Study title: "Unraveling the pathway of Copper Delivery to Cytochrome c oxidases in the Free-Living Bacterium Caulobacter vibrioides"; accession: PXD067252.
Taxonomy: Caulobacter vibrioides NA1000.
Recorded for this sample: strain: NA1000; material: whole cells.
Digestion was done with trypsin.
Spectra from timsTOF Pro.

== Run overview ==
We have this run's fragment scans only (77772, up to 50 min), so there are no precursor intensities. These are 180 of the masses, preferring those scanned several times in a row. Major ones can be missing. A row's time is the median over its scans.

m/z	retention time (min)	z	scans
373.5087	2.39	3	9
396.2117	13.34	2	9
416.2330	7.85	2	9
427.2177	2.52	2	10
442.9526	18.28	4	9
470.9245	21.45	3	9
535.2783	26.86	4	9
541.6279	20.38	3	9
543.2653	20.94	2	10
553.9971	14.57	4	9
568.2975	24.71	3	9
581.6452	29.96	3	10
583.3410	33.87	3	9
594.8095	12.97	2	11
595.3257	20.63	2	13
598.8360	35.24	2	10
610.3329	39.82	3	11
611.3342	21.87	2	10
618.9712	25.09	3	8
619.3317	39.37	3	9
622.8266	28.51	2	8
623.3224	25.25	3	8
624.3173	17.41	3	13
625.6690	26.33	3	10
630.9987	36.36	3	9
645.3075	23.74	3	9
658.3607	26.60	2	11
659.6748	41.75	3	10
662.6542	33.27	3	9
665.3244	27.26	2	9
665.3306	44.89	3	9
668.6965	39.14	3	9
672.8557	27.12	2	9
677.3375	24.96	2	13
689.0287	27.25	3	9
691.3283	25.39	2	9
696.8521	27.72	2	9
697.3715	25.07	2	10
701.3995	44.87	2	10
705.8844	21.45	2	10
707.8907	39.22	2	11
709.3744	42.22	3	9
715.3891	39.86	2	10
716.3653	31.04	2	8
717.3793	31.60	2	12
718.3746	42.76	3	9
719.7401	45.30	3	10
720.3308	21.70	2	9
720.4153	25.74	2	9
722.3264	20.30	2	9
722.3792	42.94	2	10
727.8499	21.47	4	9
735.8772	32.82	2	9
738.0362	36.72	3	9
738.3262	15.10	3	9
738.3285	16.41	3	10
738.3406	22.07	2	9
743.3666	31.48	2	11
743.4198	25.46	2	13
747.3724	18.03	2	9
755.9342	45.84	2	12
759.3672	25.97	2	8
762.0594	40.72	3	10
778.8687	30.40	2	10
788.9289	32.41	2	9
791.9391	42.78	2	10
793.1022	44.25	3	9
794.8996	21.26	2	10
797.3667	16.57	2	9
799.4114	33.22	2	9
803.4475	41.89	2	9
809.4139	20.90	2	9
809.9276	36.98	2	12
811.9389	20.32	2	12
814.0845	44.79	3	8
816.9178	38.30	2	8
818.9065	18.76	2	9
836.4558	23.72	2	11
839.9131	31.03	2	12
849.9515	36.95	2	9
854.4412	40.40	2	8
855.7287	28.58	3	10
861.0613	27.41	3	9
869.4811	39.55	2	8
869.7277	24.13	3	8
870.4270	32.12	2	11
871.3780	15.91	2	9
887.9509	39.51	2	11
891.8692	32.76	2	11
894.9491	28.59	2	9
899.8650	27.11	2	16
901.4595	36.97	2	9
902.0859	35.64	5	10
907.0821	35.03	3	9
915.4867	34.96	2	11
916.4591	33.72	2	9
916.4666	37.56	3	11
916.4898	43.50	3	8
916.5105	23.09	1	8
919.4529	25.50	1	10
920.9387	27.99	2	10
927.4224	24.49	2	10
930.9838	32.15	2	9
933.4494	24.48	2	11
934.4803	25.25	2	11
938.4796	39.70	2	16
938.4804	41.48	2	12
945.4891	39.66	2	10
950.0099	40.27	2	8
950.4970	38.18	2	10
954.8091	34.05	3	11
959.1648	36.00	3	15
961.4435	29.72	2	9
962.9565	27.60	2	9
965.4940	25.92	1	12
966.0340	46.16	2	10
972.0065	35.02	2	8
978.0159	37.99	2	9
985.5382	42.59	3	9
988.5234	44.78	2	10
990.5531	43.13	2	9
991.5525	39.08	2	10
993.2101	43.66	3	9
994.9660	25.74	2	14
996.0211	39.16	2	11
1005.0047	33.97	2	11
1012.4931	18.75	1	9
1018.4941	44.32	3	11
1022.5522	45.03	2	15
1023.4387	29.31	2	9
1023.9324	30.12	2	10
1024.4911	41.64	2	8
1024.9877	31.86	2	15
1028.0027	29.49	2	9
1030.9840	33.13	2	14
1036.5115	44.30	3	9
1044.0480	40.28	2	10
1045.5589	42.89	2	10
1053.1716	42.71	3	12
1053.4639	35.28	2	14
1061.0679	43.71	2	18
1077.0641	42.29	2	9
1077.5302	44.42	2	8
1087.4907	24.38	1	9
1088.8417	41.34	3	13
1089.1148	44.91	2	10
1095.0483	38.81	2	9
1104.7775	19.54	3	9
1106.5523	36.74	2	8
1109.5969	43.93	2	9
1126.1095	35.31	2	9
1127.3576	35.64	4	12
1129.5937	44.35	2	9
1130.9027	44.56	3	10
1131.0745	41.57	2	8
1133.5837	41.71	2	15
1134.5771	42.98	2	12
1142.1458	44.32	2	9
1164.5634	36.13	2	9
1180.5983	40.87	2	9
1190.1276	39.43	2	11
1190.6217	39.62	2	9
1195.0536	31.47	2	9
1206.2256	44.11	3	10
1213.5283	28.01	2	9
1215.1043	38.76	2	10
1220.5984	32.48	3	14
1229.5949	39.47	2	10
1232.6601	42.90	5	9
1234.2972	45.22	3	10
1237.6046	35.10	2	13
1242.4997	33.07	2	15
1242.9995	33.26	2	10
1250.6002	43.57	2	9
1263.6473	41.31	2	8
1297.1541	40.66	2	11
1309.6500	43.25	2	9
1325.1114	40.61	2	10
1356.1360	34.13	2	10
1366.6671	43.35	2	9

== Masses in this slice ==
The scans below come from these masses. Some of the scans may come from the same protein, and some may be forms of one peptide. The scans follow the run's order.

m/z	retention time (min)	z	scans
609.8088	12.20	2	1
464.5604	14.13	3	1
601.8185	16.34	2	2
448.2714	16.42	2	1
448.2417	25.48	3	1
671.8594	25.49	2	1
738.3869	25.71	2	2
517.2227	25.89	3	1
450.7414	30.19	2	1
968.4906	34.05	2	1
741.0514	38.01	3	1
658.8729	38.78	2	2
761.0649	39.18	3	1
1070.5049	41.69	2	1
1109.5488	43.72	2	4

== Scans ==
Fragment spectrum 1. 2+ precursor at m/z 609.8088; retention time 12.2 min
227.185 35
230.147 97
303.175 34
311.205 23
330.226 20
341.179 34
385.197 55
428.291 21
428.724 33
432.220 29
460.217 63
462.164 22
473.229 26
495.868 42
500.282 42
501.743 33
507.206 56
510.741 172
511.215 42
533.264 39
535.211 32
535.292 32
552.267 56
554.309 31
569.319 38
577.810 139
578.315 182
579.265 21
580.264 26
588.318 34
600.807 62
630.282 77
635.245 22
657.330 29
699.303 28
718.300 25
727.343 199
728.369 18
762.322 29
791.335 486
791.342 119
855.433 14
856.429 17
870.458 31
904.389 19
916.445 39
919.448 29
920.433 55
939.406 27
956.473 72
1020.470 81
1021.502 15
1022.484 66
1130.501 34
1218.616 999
Sequence: VVTKPDM[+15.9949]EQR, probability 0.99
Protein: UvrABC system protein A (uvrA, A0A0H3CB72)
Fragment matches:
y2 +QR	303.175
y3 +E	432.220
y4 +M[+15.9949]	579.265
y6 +PD	791.335
y7 +K	919.448
y7 2+	460.217
y8 +T	1020.470
y8 2+	510.741
b4	428.291
b8	916.445
y5-CH4SO	630.282
y7-CH4SO	855.433
y8-CH4SO	956.473
y8-H2O 2+	501.743
b7-H2O 2+	385.197
precursor-CH4SO 2+	577.810
precursor-H2O 2+	600.807
precursor	1218.616
int. KPD	341.179
precursor-CH4SO 2+ isotope	578.315

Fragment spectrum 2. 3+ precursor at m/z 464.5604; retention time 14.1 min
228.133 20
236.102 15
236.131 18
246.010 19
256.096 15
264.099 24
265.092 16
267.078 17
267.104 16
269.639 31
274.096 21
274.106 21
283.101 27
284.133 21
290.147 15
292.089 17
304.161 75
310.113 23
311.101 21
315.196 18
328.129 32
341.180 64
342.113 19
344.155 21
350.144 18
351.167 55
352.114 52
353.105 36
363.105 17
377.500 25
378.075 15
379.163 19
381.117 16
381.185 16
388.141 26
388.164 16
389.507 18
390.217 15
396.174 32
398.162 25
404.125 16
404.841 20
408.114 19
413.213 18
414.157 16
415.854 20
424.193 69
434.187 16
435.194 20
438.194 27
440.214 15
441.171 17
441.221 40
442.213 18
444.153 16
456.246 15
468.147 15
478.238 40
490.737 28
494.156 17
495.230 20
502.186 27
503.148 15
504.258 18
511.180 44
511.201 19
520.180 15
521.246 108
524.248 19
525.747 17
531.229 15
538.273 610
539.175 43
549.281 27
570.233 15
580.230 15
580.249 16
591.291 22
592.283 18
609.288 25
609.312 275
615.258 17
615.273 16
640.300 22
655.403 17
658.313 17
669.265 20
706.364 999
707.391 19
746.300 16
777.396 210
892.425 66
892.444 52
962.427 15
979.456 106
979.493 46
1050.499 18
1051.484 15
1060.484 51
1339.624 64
Sequence: LNNASDAPAPHER, probability 0.99
Protein: UvrABC system protein A (uvrA, A0A0H3CB72)
Fragment matches:
y2 +ER	304.161
y3 +H	441.221
y4 +P	538.273
y4 2+	269.639
y5 +A	609.312
y6 +P	706.364
y7 +A	777.396
y8 +D	892.425
y9 +S	979.456
y10 +A	1050.499
y10 2+	525.747
b2 +LN	228.133
b4 +NA	413.213
b6 +SD	615.273
b12 2+	609.288
y3-NH3	424.193
y4-NH3	521.246
y5-H2O	591.291
y5-NH3	592.283
y9-NH3	962.427
int. APHE	435.194

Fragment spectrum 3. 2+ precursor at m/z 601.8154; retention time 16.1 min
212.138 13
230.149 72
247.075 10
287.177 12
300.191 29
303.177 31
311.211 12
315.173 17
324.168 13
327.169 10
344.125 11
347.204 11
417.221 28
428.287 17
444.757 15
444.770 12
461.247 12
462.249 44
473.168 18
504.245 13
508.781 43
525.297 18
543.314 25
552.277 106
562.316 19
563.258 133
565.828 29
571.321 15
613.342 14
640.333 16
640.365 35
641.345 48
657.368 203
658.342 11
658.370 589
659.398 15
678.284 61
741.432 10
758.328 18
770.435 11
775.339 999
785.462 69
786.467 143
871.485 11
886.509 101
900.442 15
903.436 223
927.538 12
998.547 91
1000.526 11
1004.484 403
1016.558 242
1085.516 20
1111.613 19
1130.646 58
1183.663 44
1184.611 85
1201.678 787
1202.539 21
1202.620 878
Compared with scan 1, this peptide measures about 15.99 Da lighter. The peaks in common include scan 1's b4 and y2. Moved by the same mass: scan 1's b8 to 900.442, y6 to 775.339, y8 to 1004.484.
Sequence: VVTKPDMEQR, probability 0.99
Protein: UvrABC system protein A (uvrA, A0A0H3CB72)
Fragment matches:
y2 +QR	303.177
y4 +ME	563.258
y5 +D	678.284
y6 +P	775.339
y7 +K	903.436
y8 +T	1004.484
y9 2+ +V	552.277
b3 +VVT	300.191
b4 +K	428.287
b6 +PD	640.365
b8 +ME	900.442
precursor	1202.620
int. PDM	344.125
int. PDME	473.168
Looks chimeric with: ALETKPVNATR [z=2] - y3 347.204, y4 461.247, b5 543.314, y6 657.368, y7 785.462, y8 886.509

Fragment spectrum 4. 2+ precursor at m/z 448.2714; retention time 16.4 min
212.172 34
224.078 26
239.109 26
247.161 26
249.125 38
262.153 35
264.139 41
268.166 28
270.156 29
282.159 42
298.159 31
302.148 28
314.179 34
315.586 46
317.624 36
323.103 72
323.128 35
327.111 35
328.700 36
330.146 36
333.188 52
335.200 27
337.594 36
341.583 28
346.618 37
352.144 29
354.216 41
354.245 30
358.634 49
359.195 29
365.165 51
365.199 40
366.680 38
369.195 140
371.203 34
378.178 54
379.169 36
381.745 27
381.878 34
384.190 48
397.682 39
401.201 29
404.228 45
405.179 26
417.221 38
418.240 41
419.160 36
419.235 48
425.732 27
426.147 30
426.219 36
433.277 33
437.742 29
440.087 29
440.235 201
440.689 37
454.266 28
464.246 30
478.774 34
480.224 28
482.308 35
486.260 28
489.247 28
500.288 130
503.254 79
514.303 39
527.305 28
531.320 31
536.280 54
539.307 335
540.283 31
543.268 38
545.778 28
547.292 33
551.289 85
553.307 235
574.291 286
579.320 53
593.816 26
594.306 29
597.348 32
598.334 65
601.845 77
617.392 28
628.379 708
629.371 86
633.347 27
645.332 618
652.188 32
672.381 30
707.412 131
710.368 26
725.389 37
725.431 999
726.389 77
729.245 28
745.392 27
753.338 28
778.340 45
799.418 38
Sequence: AVPPIRDK, probability 0.95
Protein: UvrABC system protein A (uvrA, A0A0H3CB72)
Fragment matches:
y3 +RDK	418.240
y4 +I	531.320
y5 +P	628.379
y6 +P	725.431
b3 +AVP	268.166
y4-NH3	514.303
y6-H2O	707.412
y6-H2O 2+	354.216

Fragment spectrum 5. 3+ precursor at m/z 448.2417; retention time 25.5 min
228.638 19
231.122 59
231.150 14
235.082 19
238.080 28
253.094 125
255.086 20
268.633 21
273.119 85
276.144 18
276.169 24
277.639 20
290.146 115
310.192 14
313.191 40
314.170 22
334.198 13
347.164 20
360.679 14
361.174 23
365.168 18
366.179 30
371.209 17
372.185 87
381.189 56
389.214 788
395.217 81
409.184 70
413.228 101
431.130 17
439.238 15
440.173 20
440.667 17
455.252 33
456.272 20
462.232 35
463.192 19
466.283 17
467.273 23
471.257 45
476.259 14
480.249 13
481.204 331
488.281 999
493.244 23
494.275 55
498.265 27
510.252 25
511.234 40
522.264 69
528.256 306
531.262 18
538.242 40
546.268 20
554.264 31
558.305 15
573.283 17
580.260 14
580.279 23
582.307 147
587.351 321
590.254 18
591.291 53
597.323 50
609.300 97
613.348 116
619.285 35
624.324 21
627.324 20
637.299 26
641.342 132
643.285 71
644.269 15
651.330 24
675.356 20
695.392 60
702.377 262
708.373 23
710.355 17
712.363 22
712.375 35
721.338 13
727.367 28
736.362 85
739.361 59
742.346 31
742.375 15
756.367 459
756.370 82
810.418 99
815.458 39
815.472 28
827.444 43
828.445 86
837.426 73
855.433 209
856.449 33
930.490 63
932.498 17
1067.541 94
Sequence: FKHDIDVVVDR, probability 0.99
Protein: UvrABC system protein A (uvrA, A0A0H3CB72)
Fragment matches:
y2 +DR	290.146
y3 +V	389.214
y4 +V	488.281
y5 +V	587.351
y6 +D	702.377
y7 +I	815.458
y8 +D	930.490
y9 +H	1067.541
b2 +FK	276.169
b3 +H	413.228
b4 +D	528.256
b5 +I	641.342
b6 +D	756.367
b7 +V	855.433
y2-NH3	273.119
y3-NH3	372.185
y4-NH3	471.257
b3-H2O	395.217
b4-NH3	511.234
b7-H2O	837.426
a5	613.348
a7	827.444
int. HD	253.094
int. DVV	314.170
int. HDI	366.179
int. KHD	381.189
int. HDID	481.204
int. KHDI	494.275

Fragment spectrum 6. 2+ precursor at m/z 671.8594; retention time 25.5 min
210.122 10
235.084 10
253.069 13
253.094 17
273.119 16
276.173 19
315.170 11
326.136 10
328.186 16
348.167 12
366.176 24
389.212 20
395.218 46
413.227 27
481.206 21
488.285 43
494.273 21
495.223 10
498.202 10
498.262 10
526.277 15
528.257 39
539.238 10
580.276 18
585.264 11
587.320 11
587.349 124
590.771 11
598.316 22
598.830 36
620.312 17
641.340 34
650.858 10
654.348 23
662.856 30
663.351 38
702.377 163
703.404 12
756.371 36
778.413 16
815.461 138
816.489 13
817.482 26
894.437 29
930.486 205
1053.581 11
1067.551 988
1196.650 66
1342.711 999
Same neutral mass as scan 5, at another charge and at about the same time. Recurring here: that scan's b6, y3, y4, y5, y6, y7, y8 and y9.
Sequence: FKHDIDVVVDR, probability 0.99
Protein: UvrABC system protein A (uvrA, A0A0H3CB72)
Fragment matches:
y3 +VDR	389.212
y4 +V	488.285
y5 +V	587.349
y6 +D	702.377
y7 +I	815.461
y8 +D	930.486
y9 +H	1067.551
y10 2+ +K	598.316
b2 +FK	276.173
b3 +H	413.227
b4 +D	528.257
b5 +I	641.340
b6 +D	756.371
b9 +VVV	1053.581
y2-NH3	273.119
b3-H2O	395.218
precursor-H2O 2+	662.856
precursor-NH3 2+	663.351
precursor	1342.711
int. HD	253.094
int. IDV	328.186
int. HDI	366.176
int. HDID	481.206
int. KHDI	494.273

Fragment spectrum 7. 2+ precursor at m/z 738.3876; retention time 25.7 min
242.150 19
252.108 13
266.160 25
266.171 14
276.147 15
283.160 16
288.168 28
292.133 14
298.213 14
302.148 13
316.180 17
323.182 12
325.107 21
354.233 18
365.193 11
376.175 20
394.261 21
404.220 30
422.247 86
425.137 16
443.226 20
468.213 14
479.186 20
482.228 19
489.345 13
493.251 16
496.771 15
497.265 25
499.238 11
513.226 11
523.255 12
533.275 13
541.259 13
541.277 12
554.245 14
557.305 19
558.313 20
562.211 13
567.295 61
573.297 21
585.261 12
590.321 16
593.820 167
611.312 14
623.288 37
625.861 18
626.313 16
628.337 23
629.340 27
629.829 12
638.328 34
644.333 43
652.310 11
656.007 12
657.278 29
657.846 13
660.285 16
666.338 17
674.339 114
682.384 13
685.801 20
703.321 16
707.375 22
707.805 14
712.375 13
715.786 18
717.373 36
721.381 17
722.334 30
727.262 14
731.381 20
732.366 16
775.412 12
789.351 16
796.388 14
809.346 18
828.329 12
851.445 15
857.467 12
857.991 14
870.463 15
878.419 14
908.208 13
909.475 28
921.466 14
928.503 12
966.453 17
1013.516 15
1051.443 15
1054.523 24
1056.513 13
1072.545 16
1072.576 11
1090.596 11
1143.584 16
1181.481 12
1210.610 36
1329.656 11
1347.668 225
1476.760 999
Sequence: KHGVSEGTIYAWK, probability 0.99
Protein: Transposase (CCNA_00548, A0A0H3CAT5)
Fragment matches:
y4	567.295
y9	1054.523
y11 +GV	1210.610
y12 +H	1347.668
y12 2+	674.339
b2 +KH	266.160
b3 +G	323.182
b4 +V	422.247
b6 +SE	638.328
b8 +GT	796.388
b9 +I	909.475
b10 +Y	1072.545
b11 +A	1143.584
b12 +W	1329.656

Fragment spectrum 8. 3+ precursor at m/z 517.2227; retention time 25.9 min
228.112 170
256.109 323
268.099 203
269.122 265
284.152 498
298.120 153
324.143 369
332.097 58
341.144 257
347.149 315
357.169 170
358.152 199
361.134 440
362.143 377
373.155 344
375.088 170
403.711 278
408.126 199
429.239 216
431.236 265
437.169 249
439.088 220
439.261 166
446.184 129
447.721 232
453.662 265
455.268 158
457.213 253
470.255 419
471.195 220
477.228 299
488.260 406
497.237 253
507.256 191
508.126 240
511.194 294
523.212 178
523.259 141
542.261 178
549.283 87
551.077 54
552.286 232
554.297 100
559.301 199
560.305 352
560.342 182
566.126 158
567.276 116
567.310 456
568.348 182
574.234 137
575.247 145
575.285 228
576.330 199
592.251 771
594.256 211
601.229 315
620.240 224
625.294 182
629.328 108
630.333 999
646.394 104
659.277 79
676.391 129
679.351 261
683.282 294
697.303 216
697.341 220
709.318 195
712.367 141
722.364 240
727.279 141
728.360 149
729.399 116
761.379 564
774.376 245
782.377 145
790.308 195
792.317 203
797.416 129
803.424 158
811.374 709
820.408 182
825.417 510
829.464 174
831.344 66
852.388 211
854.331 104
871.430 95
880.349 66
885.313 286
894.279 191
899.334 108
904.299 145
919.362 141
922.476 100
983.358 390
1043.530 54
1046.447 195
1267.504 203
Sequence: HYGFSM[+15.9949]DEPWHK, probability 0.99
Protein: UvrABC system protein A (uvrA, A0A0H3CB72)
Fragment matches:
y3 +WHK	470.255
y4 +P	567.310
y4 2+	284.152
y6 +DE	811.374
b3 +HYG	358.152
b5 +FS	592.251
b7 +M[+15.9949]D	854.331
b8 +E	983.358
y7-NH3 2+	471.195
b5-H2O	574.234
b8-CH4SO	919.362

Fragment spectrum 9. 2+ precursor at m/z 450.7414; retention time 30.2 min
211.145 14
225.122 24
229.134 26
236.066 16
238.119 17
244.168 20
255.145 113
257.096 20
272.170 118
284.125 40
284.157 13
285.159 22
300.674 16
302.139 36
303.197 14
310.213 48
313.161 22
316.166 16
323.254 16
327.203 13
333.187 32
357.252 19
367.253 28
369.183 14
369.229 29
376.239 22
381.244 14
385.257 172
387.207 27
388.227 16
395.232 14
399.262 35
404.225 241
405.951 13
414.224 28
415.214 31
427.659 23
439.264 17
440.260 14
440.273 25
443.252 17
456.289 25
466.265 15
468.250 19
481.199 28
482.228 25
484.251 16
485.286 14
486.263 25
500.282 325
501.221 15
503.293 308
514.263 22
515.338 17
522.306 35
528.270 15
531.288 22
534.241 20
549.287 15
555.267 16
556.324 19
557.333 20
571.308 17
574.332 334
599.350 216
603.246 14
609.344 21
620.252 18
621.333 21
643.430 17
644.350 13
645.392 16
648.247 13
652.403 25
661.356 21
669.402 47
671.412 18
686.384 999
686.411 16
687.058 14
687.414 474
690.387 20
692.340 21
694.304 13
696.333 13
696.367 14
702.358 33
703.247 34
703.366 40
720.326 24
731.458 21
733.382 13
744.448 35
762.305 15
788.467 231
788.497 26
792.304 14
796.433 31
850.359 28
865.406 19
Sequence: DVSVDIPR, probability 0.99
Protein: UvrABC system protein A (uvrA, A0A0H3CB72)
Fragment matches:
y2 +PR	272.170
y3 +I	385.257
y4 +D	500.282
y5 +V	599.350
y6 +S	686.384
b3 +DVS	302.139
y2-NH3	255.145
b3-H2O	284.125

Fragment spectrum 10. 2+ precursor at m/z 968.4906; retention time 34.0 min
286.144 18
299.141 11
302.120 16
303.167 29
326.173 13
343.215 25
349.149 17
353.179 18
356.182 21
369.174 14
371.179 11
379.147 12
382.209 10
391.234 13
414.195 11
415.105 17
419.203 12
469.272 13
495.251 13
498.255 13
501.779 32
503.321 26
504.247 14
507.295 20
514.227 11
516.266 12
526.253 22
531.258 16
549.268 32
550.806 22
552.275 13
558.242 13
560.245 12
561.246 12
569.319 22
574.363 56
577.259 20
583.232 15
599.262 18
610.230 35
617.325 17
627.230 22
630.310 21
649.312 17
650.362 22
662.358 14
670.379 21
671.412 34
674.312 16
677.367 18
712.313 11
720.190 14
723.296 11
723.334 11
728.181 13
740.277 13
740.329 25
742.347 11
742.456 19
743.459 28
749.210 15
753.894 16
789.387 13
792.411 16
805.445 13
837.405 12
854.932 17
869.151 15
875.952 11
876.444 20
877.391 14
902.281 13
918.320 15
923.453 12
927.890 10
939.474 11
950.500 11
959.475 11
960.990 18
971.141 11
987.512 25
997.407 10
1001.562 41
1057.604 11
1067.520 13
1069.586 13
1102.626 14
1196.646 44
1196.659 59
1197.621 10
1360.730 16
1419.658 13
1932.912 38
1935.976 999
Sequence: IDGQYYPIEDAPALDKK, probability 0.90
Protein: UvrABC system protein A (uvrA, A0A0H3CB72)
Fragment matches:
y4	503.321
y5 +A	574.363
y6 +P	671.412
y7 +A	742.456
y11	1196.659
b3 +IDG	286.144
b4 +Q	414.195
b5 +Y	577.259
b6 +Y	740.329
b5-NH3	560.245
b6-NH3	723.296
a5	549.268
precursor-H2O 2+	959.475
precursor	1935.976

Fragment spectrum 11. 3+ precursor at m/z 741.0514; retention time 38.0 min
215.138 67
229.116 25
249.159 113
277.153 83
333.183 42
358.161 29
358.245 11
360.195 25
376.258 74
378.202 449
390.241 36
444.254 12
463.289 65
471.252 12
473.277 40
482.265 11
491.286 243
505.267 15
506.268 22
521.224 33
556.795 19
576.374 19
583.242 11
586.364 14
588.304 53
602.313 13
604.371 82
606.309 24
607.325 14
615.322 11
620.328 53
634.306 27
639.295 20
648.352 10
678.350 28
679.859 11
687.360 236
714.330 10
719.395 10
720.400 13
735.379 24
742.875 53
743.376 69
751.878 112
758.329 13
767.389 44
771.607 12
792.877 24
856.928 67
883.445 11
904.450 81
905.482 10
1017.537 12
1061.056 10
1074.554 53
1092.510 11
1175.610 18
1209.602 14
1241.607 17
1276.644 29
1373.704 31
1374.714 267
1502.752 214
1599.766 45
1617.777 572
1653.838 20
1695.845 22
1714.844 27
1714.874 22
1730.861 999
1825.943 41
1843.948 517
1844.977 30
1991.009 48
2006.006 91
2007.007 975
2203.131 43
Sequence: TLYILDEPTTGLHFEDTKK, probability 0.99
Protein: UvrABC system protein A (uvrA, A0A0H3CB72)
Fragment matches:
y3 +TKK	376.258
y5 +ED	620.328
y6 +F	767.389
y7 +H	904.450
y8 +L	1017.537
y9 +G	1074.554
y10 +T	1175.610
y10 2+	588.304
y11 +T	1276.644
y12 +P	1373.704
y12 2+	687.360
y13 +E	1502.752
y13 2+	751.878
y14 +D	1617.777
y16 +IL	1843.948
y16 3+	615.322
y17 +Y	2007.007
b2 +TL	215.138
b3 +Y	378.202
b4 +I	491.286
b5 +L	604.371
b6 +D	719.395
b15	1730.861
y3-H2O	358.245
y5-H2O	602.313
y12-H2O 2+	678.350
y13-H2O 2+	742.875
y13-NH3 2+	743.376
y14-H2O	1599.766
y16-H2O	1825.943
b3-H2O	360.195
b4-H2O	473.277
b5-H2O	586.364
b15-H2O 2+	856.928
a4	463.289
a5	576.374
precursor-NH3 3+	735.379
int. LD	229.116
int. LY-CO	249.159
int. LY	277.153
int. LDE	358.161
int. LYI	390.241
int. YILD	505.267

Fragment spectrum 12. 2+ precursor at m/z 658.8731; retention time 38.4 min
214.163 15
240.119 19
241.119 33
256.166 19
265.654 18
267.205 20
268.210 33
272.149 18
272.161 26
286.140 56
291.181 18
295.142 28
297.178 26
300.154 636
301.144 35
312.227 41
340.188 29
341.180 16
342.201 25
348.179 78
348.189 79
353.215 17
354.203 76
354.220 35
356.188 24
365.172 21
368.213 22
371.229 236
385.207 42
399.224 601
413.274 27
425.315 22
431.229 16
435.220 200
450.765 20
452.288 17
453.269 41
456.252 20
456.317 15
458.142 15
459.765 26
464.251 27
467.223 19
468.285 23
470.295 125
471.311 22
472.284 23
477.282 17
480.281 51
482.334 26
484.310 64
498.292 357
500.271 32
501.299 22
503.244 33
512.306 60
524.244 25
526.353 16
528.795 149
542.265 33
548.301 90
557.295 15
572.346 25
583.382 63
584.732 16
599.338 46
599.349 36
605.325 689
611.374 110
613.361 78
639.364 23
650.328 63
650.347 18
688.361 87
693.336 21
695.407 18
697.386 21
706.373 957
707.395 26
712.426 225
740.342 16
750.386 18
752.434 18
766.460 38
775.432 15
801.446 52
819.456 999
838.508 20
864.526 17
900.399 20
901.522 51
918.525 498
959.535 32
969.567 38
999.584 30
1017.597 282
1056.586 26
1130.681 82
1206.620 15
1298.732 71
Sequence: GELVVLTGLSGSGK, probability 0.99
Protein: UvrABC system protein A (uvrA, A0A0H3CB72)
Fragment matches:
y4	348.189
y5 +S	435.220
y6 +L	548.301
y7 +G	605.325
y8 +T	706.373
y9 +L	819.456
y10 +V	918.525
y10 2+	459.765
y11 +V	1017.597
y12 +L	1130.681
b3 +GEL	300.154
b4 +V	399.224
b5 +V	498.292
b6 +L	611.374
b7 +T	712.426
b10 +GLS	969.567
y8-H2O	688.361
y9-H2O	801.446
y10-H2O 2+	450.765
y11-H2O	999.584
b5-H2O	480.281
b9-H2O	864.526
a3	272.161
a4	371.229
a5	470.295
a6	583.382
int. LVV	312.227
int. ELV	342.201
int. VVLT	413.274
int. LVVL	425.315

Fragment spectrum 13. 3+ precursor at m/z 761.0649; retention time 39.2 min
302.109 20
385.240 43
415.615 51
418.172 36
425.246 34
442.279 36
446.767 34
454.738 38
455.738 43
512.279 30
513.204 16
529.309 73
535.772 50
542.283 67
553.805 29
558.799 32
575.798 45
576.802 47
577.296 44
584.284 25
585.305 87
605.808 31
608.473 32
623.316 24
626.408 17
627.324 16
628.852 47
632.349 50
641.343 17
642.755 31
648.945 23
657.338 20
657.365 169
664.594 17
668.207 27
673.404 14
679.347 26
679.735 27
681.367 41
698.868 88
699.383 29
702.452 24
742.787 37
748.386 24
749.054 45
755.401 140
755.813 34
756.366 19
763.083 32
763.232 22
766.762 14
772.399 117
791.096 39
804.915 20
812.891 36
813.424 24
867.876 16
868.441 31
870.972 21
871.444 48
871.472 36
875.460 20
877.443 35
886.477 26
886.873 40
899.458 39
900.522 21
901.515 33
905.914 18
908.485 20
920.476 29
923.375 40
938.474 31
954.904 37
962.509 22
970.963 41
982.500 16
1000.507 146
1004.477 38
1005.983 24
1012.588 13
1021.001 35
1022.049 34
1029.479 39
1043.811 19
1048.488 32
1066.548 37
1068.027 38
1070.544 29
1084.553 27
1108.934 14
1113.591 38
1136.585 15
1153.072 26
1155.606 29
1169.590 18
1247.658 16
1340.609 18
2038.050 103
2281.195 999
Sequence: IEGLEHFDKVIDIDQSPIGR, probability 0.99
Protein: UvrABC system protein A (uvrA, A0A0H3CB72)
Fragment matches:
y4	442.279
y5 +S	529.309
y6 +Q	657.365
y7 +D	772.399
y9 +DI	1000.507
y10 +I	1113.591
y19 2+	1084.553
b5	542.283
b6 +H	679.347
b11 2+	641.343
b12 2+ +D	698.868
b13 2+ +I	755.401
b16 2+ +DQS	920.476
y4-NH3	425.246
y5-NH3	512.279
y8-NH3	868.441
y9-H2O	982.500
b10-H2O 2+	575.798
b11-H2O 2+	632.349
precursor	2281.195

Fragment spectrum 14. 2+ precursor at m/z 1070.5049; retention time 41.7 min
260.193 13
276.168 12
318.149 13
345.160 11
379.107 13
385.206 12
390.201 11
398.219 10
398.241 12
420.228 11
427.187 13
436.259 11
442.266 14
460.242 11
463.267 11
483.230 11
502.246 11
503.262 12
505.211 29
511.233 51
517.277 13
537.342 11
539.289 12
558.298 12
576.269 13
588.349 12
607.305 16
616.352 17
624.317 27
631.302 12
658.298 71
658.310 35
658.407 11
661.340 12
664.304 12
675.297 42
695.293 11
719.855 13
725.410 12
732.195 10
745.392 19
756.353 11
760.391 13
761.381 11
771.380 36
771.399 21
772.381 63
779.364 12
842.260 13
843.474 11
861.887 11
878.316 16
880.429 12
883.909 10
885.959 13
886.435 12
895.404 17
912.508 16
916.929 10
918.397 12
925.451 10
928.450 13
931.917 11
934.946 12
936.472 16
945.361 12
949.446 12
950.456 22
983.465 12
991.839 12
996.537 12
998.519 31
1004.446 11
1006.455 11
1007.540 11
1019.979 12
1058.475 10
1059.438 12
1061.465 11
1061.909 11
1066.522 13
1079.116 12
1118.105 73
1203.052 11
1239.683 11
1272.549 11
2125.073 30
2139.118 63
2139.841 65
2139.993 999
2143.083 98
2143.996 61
Sequence: IEMHFLPDVYVTC[+57.0215]DIC[+57.0215]K, probability 0.90
Protein: UvrABC system protein A (uvrA, A0A0H3CB72)
Fragment matches:
y3 +IC[+57.0215]K	420.228
y5 +C[+57.0215]D	695.293
y7 +VT	895.404
y8 +Y	1058.475
y10 +DV	1272.549
y14 2+	883.909
y15 2+ +M	949.446
b4	511.233
b5 +F	658.298
b6 +L	771.380
b8 +PD	983.465
b8-H2O 2+	483.230
precursor	2139.993

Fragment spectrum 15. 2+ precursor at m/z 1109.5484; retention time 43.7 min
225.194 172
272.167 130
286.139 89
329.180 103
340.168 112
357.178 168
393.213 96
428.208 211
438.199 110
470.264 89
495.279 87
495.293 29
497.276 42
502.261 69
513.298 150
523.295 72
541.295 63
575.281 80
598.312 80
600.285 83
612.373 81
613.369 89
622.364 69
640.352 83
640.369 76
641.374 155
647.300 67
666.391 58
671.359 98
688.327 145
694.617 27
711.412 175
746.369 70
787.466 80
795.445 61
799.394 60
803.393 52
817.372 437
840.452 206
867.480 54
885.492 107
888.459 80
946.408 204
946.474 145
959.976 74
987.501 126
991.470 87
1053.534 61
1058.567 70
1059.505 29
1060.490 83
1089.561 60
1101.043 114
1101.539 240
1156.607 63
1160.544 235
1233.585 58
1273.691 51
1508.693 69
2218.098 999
Sequence: LADGLAVAEFATLEEGETEPR, probability 0.99
Protein: UvrABC system protein A (uvrA, A0A0H3CB72)
Fragment matches:
y2 +PR	272.167
y4 +TE	502.261
y6 +GE	688.327
y7 +E	817.372
y8 +E	946.408
y9 +L	1059.505
y10 +T	1160.544
y18 2+	959.976
b4	357.178
b5 +L	470.264
b6 +A	541.295
b7 +V	640.369
b8 +A	711.412
b9 +E	840.452
b10 +F	987.501
b11 +A	1058.567
b6-H2O	523.295
b7-H2O	622.364
a7	612.373
precursor-NH3 2+	1101.043
precursor	2218.098
int. DGL	286.139
precursor-NH3 2+ isotope	1101.539

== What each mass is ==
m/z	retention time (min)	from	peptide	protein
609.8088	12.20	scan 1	VVTKPDM[+15.9949]EQR	uvrA
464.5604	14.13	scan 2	LNNASDAPAPHER	uvrA
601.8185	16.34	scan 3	VVTKPDMEQR	uvrA
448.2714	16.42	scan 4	AVPPIRDK	uvrA
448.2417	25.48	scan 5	FKHDIDVVVDR	uvrA
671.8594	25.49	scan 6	FKHDIDVVVDR	uvrA
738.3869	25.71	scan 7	KHGVSEGTIYAWK	Transposase (A0A0H3CAT5)
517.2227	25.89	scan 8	HYGFSM[+15.9949]DEPWHK	uvrA
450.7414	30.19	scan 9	DVSVDIPR	uvrA
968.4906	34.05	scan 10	IDGQYYPIEDAPALDKK	uvrA
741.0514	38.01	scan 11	TLYILDEPTTGLHFEDTKK	uvrA
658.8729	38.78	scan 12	GELVVLTGLSGSGK	uvrA
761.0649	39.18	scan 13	IEGLEHFDKVIDIDQSPIGR	uvrA
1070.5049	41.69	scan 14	IEMHFLPDVYVTC[+57.0215]DIC[+57.0215]K	uvrA
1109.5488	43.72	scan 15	LADGLAVAEFATLEEGETEPR	uvrA

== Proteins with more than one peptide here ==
- Scans 1, 2, 3, 4, 5, 6, 8, 9, 10, 11, 12, 13, 14 and 15: 12 peptides of UvrABC system protein A (uvrA, A0A0H3CB72). These scans cover residues 20-41, 183-220, 231-251, 336-347, 672-704, 760-776, 811-818 and 861-879 of its 968 residues.